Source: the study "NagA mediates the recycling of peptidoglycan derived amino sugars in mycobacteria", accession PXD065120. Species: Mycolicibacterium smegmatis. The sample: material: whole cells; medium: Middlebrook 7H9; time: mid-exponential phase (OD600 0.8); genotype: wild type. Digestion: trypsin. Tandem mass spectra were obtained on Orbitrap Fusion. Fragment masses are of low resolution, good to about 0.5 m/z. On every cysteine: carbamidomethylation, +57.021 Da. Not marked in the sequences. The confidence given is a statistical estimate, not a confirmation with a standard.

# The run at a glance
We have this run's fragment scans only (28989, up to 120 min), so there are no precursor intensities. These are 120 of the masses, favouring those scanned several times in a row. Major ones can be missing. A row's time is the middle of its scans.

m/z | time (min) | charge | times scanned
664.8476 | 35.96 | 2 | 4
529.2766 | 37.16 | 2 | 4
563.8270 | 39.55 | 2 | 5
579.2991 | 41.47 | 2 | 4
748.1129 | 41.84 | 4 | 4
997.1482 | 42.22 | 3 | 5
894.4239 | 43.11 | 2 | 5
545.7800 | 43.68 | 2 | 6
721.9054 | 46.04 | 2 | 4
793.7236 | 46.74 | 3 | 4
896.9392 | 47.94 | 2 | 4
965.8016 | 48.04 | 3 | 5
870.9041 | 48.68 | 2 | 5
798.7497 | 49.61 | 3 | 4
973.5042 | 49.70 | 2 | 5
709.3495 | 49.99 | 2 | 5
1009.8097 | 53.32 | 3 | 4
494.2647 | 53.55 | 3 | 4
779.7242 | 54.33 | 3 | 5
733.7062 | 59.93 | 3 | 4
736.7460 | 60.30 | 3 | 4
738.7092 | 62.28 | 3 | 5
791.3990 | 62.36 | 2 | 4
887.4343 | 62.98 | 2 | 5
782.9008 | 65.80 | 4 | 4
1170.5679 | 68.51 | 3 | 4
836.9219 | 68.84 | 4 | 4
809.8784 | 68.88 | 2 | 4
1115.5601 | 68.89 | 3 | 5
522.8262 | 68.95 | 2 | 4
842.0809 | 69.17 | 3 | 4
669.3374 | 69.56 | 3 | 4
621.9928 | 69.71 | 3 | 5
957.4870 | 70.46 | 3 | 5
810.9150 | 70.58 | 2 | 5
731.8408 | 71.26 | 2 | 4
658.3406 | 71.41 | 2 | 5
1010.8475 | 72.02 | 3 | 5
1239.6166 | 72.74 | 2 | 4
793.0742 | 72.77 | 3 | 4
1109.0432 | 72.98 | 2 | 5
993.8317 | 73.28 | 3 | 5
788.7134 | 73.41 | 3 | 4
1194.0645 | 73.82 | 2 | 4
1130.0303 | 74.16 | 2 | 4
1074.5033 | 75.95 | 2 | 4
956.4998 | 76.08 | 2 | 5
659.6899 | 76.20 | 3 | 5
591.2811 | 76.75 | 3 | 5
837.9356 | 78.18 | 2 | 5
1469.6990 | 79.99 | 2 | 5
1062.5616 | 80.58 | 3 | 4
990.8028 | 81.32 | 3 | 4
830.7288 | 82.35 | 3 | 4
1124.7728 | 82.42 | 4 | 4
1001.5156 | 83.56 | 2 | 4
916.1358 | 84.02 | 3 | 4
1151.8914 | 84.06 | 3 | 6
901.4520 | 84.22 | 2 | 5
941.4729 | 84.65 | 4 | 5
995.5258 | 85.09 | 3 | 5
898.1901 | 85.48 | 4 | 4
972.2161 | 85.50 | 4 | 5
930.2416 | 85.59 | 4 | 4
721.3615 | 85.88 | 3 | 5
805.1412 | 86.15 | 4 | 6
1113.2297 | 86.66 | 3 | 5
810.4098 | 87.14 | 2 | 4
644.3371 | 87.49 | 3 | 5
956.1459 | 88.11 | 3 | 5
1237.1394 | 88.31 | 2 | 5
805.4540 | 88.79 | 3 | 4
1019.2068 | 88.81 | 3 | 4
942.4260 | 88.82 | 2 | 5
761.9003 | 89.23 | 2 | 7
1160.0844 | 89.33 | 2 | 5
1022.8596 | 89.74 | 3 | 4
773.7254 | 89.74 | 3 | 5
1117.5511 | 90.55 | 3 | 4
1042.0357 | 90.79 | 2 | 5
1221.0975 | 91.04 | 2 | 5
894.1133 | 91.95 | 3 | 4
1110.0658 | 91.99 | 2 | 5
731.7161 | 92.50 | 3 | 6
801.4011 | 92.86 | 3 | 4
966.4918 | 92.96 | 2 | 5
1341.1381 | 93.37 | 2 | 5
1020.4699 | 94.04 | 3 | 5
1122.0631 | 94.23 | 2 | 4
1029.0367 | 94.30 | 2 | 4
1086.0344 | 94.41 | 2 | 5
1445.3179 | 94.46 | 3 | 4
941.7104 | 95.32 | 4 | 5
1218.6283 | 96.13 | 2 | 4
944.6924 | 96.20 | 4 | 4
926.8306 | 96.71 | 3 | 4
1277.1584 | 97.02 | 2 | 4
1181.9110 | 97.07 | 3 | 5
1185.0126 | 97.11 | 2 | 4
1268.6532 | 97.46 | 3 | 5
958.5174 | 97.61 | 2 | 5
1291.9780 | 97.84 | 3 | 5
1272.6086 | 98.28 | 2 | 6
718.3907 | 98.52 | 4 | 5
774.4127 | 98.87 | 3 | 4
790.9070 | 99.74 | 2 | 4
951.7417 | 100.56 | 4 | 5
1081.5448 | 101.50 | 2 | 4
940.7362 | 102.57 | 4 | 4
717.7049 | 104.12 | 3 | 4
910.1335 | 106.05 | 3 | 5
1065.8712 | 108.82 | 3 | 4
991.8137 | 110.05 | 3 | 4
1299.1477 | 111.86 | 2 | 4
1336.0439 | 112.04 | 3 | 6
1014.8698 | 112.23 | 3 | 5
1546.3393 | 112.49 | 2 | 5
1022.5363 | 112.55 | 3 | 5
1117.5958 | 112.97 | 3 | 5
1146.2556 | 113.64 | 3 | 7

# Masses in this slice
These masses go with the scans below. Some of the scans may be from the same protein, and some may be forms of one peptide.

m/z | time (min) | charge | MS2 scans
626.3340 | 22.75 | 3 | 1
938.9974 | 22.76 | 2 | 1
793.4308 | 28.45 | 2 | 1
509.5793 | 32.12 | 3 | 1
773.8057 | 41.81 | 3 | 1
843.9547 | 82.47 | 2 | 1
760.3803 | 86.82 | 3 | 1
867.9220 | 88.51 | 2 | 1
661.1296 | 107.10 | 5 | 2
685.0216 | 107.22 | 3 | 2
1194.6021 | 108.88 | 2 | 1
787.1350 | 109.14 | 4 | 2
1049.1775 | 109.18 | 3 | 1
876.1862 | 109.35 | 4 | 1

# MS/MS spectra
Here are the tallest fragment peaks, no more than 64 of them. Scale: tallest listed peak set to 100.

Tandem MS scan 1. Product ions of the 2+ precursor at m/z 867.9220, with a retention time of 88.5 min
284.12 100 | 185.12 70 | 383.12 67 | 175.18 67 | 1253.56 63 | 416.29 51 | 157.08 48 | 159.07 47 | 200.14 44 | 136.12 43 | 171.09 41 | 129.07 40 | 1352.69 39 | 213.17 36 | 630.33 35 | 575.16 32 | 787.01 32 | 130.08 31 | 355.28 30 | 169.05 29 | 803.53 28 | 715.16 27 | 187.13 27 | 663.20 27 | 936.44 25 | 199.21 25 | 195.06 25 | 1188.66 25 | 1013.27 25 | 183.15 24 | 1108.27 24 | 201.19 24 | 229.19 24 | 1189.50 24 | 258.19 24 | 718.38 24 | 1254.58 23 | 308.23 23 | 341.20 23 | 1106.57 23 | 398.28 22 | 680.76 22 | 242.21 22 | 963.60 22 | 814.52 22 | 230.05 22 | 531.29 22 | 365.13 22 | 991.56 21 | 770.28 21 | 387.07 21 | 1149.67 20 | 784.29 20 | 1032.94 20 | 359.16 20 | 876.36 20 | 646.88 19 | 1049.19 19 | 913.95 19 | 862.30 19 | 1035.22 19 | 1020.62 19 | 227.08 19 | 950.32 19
Ranking:
#1 SPVVVFDDMDVDVAAR: near certain
Source protein: Aldehyde Dehydrogenase (MSMEI_6692, I7FVX0)
Marked peaks: 175.18 y1, 416.29 y4, 531.29 y5, 630.33 y6, 876.36 y8, 991.56 y9, 1106.57 y10, 1253.56 y11, 1352.69 y12, 185.12 b2, 284.12 b3, 383.12 b4, 229.19 y2-17, 398.28 y4-18, 157.08 a2, 355.28 a4, 1254.58 y11 M+1

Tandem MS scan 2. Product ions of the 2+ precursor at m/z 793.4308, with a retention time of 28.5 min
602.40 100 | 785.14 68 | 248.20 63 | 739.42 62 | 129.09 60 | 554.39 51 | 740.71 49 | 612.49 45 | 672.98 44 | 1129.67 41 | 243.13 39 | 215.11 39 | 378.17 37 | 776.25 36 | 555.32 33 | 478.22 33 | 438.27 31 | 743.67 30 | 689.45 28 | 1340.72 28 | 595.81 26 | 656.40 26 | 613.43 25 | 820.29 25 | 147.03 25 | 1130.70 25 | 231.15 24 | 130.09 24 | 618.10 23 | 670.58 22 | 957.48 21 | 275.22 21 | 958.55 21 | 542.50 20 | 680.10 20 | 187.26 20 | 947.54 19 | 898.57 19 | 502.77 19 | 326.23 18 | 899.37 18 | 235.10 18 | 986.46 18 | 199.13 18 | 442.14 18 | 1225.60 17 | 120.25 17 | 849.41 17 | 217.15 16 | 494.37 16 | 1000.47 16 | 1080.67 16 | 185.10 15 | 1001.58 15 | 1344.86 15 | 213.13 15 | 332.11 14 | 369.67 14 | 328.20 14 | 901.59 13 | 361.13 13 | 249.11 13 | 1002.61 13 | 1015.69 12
Ranking:
#1 LETLNNGRPITETK: near certain
Source protein: Aldehyde Dehydrogenase (MSMEI_6692, I7FVX0)
Marked peaks: 147.03 y1, 248.20 y2, 478.22 y4, 901.59 y8, 1015.69 y9, 1129.67 y10, 243.13 b2, 898.57 b8, 129.09 y1-18, 231.15 y2-17, 326.23 b3-18, 215.11 a2, 1130.70 y10 M+1

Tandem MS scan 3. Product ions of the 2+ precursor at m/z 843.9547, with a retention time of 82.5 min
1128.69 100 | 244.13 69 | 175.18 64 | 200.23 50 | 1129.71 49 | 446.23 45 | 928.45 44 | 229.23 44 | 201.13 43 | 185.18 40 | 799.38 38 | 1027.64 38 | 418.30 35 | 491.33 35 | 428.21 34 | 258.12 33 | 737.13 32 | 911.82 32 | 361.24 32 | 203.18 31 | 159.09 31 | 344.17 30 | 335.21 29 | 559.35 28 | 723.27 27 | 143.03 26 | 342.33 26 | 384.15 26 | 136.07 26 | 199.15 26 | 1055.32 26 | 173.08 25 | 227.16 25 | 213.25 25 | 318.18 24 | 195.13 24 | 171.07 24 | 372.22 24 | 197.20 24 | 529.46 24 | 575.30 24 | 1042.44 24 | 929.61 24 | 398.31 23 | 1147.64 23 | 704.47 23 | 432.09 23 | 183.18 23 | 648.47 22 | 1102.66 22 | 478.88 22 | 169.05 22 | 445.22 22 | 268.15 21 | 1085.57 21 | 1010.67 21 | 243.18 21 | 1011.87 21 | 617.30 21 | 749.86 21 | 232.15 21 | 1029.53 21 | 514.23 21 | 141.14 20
Ranking:
#1 TTDQITVEQLLVNGR: near certain
Source protein: Aldehyde Dehydrogenase (MSMEI_6692, I7FVX0)
Marked peaks: 232.15 y2, 445.22 y4, 799.38 y7, 928.45 y8, 1027.64 y9, 1128.69 y10, 203.18 b2, 318.18 b3, 446.23 b4, 559.35 b5, 185.18 b2-18, 428.21 b4-18, 175.18 y1 or a2, 929.61 y8 M+1

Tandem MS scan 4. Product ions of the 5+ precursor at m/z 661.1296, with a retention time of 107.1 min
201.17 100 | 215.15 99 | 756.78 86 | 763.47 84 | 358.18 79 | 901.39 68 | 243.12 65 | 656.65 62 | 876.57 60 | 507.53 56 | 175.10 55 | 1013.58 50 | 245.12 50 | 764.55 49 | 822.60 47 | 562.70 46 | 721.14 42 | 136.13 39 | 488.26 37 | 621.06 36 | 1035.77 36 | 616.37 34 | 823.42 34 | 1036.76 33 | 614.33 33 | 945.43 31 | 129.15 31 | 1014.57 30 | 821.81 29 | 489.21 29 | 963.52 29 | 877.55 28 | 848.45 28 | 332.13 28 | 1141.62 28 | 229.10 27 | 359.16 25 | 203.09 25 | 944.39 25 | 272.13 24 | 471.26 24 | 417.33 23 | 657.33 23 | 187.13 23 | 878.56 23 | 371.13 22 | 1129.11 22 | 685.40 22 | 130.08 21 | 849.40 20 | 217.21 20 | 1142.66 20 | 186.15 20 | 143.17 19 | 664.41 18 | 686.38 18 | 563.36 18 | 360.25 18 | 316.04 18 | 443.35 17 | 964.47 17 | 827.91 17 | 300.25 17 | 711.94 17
Ranking:
#1 IEDLMSDELGKADELMAEAVQHLFQAGGKR: near certain
Source protein: Bifunctional short chain isoprenyl diphosphate synthase (MSMEG_1133, A0QRI9)
Marked peaks: 175.10 y1, 360.25 y3, 417.33 y4, 488.26 y5, 616.37 y6, 763.47 y7, 876.57 y8, 1013.58 y9, 507.53 y9^2, 1141.62 y10, 621.06 y11^2, 721.14 y13^2, 243.12 b2, 358.18 b3, 471.26 b4, 215.15 a2, 359.16 b3 M+1, 764.55 y7 M+1, 877.55 y8 M+1, 1014.57 y9 M+1, 1142.66 y10 M+1

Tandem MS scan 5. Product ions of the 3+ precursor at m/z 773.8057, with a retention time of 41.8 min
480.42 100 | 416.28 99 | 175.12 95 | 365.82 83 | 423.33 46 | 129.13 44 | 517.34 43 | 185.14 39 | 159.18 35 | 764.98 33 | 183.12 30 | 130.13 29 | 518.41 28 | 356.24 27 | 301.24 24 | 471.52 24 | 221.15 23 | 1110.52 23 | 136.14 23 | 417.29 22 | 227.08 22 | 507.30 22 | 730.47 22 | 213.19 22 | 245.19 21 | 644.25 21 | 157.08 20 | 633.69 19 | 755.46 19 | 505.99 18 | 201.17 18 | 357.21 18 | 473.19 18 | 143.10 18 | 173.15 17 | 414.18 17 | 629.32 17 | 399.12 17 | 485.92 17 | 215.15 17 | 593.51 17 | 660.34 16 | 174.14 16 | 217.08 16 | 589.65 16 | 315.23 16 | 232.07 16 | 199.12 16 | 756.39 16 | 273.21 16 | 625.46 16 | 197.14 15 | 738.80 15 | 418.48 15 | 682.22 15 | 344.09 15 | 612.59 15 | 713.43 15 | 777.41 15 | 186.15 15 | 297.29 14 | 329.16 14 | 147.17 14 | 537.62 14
Ranking: unidentified

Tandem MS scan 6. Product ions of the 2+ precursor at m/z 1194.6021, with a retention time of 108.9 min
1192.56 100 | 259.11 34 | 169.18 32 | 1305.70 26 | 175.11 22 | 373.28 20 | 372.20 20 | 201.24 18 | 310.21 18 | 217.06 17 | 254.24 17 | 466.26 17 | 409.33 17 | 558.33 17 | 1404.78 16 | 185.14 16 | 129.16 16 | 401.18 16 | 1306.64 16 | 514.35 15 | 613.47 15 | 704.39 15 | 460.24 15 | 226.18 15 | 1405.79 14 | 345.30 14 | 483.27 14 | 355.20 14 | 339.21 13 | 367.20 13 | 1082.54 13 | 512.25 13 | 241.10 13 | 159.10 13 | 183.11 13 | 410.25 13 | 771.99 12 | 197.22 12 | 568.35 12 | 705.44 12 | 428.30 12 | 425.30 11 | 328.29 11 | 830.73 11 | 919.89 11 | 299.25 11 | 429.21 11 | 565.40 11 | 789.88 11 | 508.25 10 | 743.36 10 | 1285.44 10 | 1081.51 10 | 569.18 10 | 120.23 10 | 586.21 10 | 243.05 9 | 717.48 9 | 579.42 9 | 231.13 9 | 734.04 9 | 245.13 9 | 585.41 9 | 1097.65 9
Ranking:
#1 EEIFGPVLVVIPFEDEDDAVR: near certain
Source protein: Aldehyde Dehydrogenase (MSMEI_6692, I7FVX0)
Marked peaks: 175.11 y1, 345.30 y3, 460.24 y4, 704.39 y6, 1192.56 y10, 1305.70 y11, 1404.78 y12, 259.11 b2, 372.20 b3, 241.10 b2-18, 231.13 a2, 558.33 b5-18 or y5-17, 120.23 immonium F, 1306.64 y11 M+1, 1405.79 y12 M+1

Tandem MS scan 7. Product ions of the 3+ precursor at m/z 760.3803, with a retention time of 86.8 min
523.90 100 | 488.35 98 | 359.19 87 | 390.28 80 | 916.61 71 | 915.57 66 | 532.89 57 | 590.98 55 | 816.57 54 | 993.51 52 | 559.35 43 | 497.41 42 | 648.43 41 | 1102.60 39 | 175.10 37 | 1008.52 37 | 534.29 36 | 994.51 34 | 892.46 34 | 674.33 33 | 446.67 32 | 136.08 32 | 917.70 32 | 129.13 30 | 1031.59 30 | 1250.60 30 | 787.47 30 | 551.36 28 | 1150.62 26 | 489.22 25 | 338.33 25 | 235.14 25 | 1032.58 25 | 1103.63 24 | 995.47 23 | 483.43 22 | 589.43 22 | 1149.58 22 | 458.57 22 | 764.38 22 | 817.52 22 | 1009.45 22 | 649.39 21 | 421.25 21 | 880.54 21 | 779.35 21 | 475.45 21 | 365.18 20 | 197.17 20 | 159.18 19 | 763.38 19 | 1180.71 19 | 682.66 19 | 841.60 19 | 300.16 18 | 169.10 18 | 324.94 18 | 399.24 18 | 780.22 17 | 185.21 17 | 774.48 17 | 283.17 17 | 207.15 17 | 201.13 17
Ranking:
#1 SRDPHADLTALADELDAEALR: near certain
Source protein: TobH protein (MSMEG_1835, A0QTG7)
Marked peaks: 175.10 y1, 488.35 y4, 559.35 y5, 674.33 y6, 787.47 y7, 916.61 y8, 1031.59 y9, 1102.60 y10, 779.35 b7, 390.28 b7^2, 892.46 b8, 446.67 b8^2, 993.51 b9, 497.41 b9^2, 532.89 b10^2, 589.43 b11^2, 682.66 b13^2, 523.90 b10-18^2, 359.19 b3 or y3, 489.22 y4 M+1, 917.70 y8 M+1, 994.51 b9 M+1, 1032.58 y9 M+1, 1103.63 y10 M+1

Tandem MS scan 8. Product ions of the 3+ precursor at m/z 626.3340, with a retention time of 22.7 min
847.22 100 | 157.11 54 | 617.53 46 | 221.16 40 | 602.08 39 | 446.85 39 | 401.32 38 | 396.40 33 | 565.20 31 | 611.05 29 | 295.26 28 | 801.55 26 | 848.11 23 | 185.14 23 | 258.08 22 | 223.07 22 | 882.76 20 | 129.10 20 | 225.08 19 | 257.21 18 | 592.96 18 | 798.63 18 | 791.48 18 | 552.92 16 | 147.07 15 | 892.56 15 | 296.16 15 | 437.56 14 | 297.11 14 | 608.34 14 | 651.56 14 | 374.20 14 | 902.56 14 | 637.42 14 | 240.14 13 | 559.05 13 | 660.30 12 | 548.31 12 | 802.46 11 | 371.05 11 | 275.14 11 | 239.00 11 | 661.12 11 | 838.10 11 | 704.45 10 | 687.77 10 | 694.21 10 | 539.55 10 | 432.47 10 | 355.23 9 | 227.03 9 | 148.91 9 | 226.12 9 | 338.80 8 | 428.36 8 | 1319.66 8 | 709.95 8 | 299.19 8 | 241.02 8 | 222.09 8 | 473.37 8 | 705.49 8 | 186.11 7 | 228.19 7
Ranking:
#1 IAPTRPHSDTPGSSVVQK: near certain
Source protein: Hemerythrin HHE cation binding region (MSMEI_6051, I7GAB3)
Marked peaks: 147.07 y1, 275.14 y2, 374.20 y3, 473.37 y4, 704.45 y7, 801.55 y8, 401.32 y8^2, 902.56 y9, 552.92 y11^2, 446.85 y13^3, 798.63 y15^2, 847.22 y16^2, 565.20 y16^3, 882.76 y17^2, 185.14 b2, 129.10 y1-18, 257.21 y2-18, 258.08 y2-17, 838.10 y16-18^2, 157.11 a2, 355.23 a4, 802.46 y8 M+1

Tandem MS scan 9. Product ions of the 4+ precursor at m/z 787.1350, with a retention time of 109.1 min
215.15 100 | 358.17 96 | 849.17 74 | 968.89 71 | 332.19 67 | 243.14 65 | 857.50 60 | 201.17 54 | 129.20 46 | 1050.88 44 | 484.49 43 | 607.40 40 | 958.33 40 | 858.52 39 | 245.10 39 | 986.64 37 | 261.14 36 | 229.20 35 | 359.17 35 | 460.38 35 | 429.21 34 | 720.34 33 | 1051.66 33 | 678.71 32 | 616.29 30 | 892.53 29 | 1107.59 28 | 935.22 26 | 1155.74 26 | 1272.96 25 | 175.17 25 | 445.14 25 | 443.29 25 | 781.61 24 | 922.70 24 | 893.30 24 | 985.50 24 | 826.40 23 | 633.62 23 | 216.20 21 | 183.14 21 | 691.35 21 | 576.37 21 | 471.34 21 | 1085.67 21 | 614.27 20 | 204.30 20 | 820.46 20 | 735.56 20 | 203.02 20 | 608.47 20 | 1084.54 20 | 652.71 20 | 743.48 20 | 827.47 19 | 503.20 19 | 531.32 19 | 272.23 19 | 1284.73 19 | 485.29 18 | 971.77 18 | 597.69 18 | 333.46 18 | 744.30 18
Against scan 4, the neutral mass is about 156.10 Da lighter. The peaks in common include scan 4's b2, b3 and b4. Shifted by that mass: scan 4's y4 to 261.14 (y3 here), y5 to 332.19 (y4 here), y6 to 460.38 (y5 here), y7 to 607.40 (y6 here), y8 to 720.34 (y7 here).
Ranking:
#1 IEDLMSDELGKADELMAEAVQHLFQAGGK: near certain
Source protein: Bifunctional short chain isoprenyl diphosphate synthase (MSMEG_1133, A0QRI9)
Marked peaks: 261.14 y3, 332.19 y4, 460.38 y5, 607.40 y6, 720.34 y7, 857.50 y8, 429.21 y8^2, 985.50 y9, 1084.54 y10, 1155.74 y11, 1284.73 y12, 958.33 y18^2, 1050.88 y20^2, 781.61 y22^3, 1272.96 y24^2, 892.53 y25^3, 243.14 b2, 358.17 b3, 471.34 b4, 616.29 b11^2, 129.20 y1-18, 215.15 a2, 443.29 a4 or y5-17, 922.70 y17^2 or b17-18^2, 608.47 y6 M+1, 858.52 y8 M+1

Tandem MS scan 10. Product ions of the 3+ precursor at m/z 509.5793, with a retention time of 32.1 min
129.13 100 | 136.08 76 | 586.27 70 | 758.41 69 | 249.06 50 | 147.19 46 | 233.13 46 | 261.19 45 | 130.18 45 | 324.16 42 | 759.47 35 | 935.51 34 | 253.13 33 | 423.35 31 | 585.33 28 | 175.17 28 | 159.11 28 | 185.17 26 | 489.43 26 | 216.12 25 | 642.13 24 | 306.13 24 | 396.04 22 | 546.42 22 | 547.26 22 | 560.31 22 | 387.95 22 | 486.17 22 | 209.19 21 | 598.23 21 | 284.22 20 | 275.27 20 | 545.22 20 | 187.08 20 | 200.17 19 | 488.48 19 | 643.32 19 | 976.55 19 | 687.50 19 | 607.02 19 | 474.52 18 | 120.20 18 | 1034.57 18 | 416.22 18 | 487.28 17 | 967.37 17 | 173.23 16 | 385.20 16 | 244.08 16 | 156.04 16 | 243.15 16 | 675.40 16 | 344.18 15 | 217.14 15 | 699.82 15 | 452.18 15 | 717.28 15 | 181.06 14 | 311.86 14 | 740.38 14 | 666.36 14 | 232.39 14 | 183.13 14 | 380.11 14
Ranking:
#1 GAADHVDSVDHYLK: near certain
Source protein: Bifunctional short chain isoprenyl diphosphate synthase (MSMEG_1133, A0QRI9)
Marked peaks: 147.19 y1, 423.35 y3, 560.31 y4, 675.40 y5, 387.95 y6^2, 976.55 y8, 607.02 y10^2, 699.82 y12^2, 129.13 b2, 200.17 b3, 452.18 b5, 666.36 b7, 967.37 b10, 136.08 immonium Y

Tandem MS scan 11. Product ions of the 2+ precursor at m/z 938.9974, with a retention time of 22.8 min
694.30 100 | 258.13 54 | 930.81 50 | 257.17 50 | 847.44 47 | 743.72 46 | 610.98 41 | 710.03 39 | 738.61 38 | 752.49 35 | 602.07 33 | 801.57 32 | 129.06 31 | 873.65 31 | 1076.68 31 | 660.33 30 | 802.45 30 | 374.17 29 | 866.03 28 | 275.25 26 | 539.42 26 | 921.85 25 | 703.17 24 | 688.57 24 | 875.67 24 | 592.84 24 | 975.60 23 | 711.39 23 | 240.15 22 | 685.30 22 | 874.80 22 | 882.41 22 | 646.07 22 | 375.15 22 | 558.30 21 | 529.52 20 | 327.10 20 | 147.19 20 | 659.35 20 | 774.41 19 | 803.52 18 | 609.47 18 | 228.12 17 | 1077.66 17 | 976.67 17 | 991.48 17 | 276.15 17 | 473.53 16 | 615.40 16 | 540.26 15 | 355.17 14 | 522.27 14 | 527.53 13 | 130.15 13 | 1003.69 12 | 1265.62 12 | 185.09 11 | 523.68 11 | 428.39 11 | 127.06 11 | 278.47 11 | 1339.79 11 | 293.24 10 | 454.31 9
The same neutral mass as scan 8, at another charge and at about the same time. The peaks in common include that scan's b2, y1, y2, y3, y4, y8 and y16^2.
Ranking:
#1 IAPTRPHSDTPGSSVVQK: near certain
Source protein: Hemerythrin HHE cation binding region (MSMEI_6051, I7GAB3)
Marked peaks: 147.19 y1, 275.25 y2, 374.17 y3, 473.53 y4, 801.57 y8, 847.44 y16^2, 185.09 b2, 539.42 b5, 975.60 b9, 1076.68 b10, 703.17 b14^2, 752.49 b15^2, 866.03 b17^2, 257.17 y2-18, 976.67 b9 M+1, 1077.66 b10 M+1

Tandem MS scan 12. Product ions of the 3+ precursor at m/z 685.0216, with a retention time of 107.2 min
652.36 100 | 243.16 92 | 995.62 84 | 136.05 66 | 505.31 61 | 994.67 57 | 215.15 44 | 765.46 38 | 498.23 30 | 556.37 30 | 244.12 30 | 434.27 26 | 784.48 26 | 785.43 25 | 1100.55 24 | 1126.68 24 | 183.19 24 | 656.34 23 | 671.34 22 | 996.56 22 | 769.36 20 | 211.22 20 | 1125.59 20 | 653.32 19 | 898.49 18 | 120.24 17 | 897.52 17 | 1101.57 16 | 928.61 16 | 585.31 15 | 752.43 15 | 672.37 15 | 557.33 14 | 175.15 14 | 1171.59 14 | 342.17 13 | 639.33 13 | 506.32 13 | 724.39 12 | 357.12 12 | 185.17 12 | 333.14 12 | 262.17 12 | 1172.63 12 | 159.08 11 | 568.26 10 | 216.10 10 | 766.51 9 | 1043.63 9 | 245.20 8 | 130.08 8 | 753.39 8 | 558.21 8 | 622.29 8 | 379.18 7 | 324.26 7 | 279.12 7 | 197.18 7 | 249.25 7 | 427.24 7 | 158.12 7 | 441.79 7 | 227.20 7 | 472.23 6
Ranking:
#1 WGNNIAILAGDYLFATASR: near certain
Source protein: Bifunctional short chain isoprenyl diphosphate synthase (MSMEG_1133, A0QRI9)
Marked peaks: 175.15 y1, 262.17 y2, 333.14 y3, 434.27 y4, 505.31 y5, 652.36 y6, 765.46 y7, 928.61 y8, 1043.63 y9, 1100.55 y10, 1171.59 y11, 472.23 b4, 585.31 b5, 656.34 b6, 769.36 b7, 441.79 b8^2, 1125.59 b11, 158.12 y1-17, 227.20 b2-17, 568.26 b5-17, 639.33 b6-17, 752.43 b7-17, 120.24 immonium F, 136.05 immonium Y, 159.08 immonium W, 506.32 y5 M+1, 653.32 y6 M+1, 753.39 b7-17 M+1, 766.51 y7 M+1, 1101.57 y10 M+1, 1172.63 y11 M+1

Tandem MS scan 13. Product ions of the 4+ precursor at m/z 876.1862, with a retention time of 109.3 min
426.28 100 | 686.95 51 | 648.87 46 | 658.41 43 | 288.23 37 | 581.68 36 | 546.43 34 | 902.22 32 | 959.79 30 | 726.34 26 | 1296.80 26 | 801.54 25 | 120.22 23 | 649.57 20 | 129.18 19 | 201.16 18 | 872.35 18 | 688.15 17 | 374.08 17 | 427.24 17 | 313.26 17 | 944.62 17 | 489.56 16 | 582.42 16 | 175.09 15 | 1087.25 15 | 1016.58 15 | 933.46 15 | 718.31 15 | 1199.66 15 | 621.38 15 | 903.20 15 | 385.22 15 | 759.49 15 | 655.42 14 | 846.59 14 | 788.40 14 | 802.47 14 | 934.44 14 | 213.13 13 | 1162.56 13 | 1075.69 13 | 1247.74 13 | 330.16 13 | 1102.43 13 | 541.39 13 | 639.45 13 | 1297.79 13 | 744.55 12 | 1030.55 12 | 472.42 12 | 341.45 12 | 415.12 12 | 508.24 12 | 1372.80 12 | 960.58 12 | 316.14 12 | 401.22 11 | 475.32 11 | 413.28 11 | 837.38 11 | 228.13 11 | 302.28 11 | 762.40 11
Ranking:
#1 LGGIVGTAFQIADDIIDIDSDPDESGKTPGTDLR: very likely
Source protein: Bifunctional short chain isoprenyl diphosphate synthase (MSMEG_1133, A0QRI9)
Marked peaks: 175.09 y1, 288.23 y2, 658.41 y6, 759.49 y7, 1372.80 y13, 686.95 y13^2, 744.55 y14^2, 902.22 y17^2, 959.79 y18^2, 228.13 b3, 341.45 b4, 385.22 y3-18, 313.26 a4, 944.62 y9 or b10, 120.22 immonium F

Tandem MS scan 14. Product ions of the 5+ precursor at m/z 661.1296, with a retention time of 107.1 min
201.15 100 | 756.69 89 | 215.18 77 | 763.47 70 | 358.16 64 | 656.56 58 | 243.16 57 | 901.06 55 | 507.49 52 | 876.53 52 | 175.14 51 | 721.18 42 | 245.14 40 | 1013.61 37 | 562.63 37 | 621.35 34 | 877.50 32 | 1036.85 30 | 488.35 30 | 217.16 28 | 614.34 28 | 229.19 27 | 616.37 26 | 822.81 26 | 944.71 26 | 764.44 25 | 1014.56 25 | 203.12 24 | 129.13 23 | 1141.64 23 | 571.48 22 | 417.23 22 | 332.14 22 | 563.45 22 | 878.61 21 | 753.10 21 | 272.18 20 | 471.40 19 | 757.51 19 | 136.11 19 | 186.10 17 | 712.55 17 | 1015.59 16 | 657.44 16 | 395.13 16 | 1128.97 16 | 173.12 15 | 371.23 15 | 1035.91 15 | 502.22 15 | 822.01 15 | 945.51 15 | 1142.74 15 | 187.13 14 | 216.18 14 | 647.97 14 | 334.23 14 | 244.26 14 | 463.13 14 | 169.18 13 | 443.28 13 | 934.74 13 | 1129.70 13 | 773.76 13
Same precursor as scan 4 and at about the same time. The peaks in common include scan 4's y4, y5, y6, y7, y8, y9, y9^2 and y10.
Ranking:
#1 IEDLMSDELGKADELMAEAVQHLFQAGGKR: near certain
Source protein: Bifunctional short chain isoprenyl diphosphate synthase (MSMEG_1133, A0QRI9)
Marked peaks: 175.14 y1, 417.23 y4, 488.35 y5, 616.37 y6, 763.47 y7, 876.53 y8, 1013.61 y9, 507.49 y9^2, 1141.64 y10, 571.48 y10^2, 656.56 y12^2, 756.69 y14^2, 1035.91 y19^2, 901.06 y25^3, 944.71 y26^3, 243.16 b2, 358.16 b3, 215.18 a2, 443.28 a4, 764.44 y7 M+1, 877.50 y8 M+1, 1014.56 y9 M+1, 1142.74 y10 M+1

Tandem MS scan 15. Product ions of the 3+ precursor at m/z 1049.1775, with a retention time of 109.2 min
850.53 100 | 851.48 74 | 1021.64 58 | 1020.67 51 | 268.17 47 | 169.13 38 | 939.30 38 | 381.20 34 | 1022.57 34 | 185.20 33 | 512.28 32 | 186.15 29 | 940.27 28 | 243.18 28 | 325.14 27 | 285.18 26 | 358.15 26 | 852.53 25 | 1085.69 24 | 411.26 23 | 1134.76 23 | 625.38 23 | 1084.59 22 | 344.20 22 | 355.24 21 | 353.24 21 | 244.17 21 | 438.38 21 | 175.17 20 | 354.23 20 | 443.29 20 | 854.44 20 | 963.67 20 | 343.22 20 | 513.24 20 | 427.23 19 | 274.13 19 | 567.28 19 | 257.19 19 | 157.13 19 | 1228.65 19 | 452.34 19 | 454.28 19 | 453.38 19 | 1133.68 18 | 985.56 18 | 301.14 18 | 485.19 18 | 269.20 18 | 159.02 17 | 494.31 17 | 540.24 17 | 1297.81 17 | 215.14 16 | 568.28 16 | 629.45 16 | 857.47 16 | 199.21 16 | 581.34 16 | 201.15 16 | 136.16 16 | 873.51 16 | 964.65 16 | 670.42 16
The same neutral mass as scan 9, in a different charge state and at about the same time. Shared peaks include scan 9's b2, b3, y8, y9 and y10.
Ranking:
#1 IEDLMSDELGKADELMAEAVQHLFQAGGK: very likely
Source protein: Bifunctional short chain isoprenyl diphosphate synthase (MSMEG_1133, A0QRI9)
Marked peaks: 857.47 y8, 985.56 y9, 1084.59 y10, 243.18 b2, 358.15 b3, 215.14 a2, 443.29 y5-17 or a4

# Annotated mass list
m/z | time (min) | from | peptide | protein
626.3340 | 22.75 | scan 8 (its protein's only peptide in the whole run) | IAPTRPHSDTPGSSVVQK | Hemerythrin HHE cation binding region (I7GAB3) (rests on one peptide)
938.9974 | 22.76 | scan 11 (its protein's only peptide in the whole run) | IAPTRPHSDTPGSSVVQK | Hemerythrin HHE cation binding region (I7GAB3) (rests on one peptide)
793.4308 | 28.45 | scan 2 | LETLNNGRPITETK | Aldehyde Dehydrogenase (I7FVX0)
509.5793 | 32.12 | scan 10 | GAADHVDSVDHYLK | Bifunctional short chain isoprenyl diphosphate synthase (A0QRI9)
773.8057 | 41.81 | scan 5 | not assigned | -
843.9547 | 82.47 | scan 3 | TTDQITVEQLLVNGR | Aldehyde Dehydrogenase (I7FVX0)
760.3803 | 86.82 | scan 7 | SRDPHADLTALADELDAEALR | TobH protein (A0QTG7)
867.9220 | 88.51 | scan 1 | SPVVVFDDMDVDVAAR | Aldehyde Dehydrogenase (I7FVX0)
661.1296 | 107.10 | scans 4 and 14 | IEDLMSDELGKADELMAEAVQHLFQAGGKR | Bifunctional short chain isoprenyl diphosphate synthase (A0QRI9)
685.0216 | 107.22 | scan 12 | WGNNIAILAGDYLFATASR | Bifunctional short chain isoprenyl diphosphate synthase (A0QRI9)
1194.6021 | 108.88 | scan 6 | EEIFGPVLVVIPFEDEDDAVR | Aldehyde Dehydrogenase (I7FVX0)
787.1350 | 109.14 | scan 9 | IEDLMSDELGKADELMAEAVQHLFQAGGK | Bifunctional short chain isoprenyl diphosphate synthase (A0QRI9)
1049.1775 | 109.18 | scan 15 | IEDLMSDELGKADELMAEAVQHLFQAGGK | Bifunctional short chain isoprenyl diphosphate synthase (A0QRI9)
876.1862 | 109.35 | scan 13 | LGGIVGTAFQIADDIIDIDSDPDESGKTPGTDLR | Bifunctional short chain isoprenyl diphosphate synthase (A0QRI9)

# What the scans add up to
- Scans 1, 2, 3 and 6: 4 peptides of Aldehyde Dehydrogenase (MSMEI_6692, I7FVX0). These scans cover residues 2-16, 92-105, 258-273 and 386-406 of its 500 residues.
- Scans 4, 9, 10, 12, 13, 14 and 15: 5 peptides of Bifunctional short chain isoprenyl diphosphate synthase (MSMEG_1133, A0QRI9). These scans cover residues 23-52, 110-128, 158-171 and 205-238 of its 329 residues.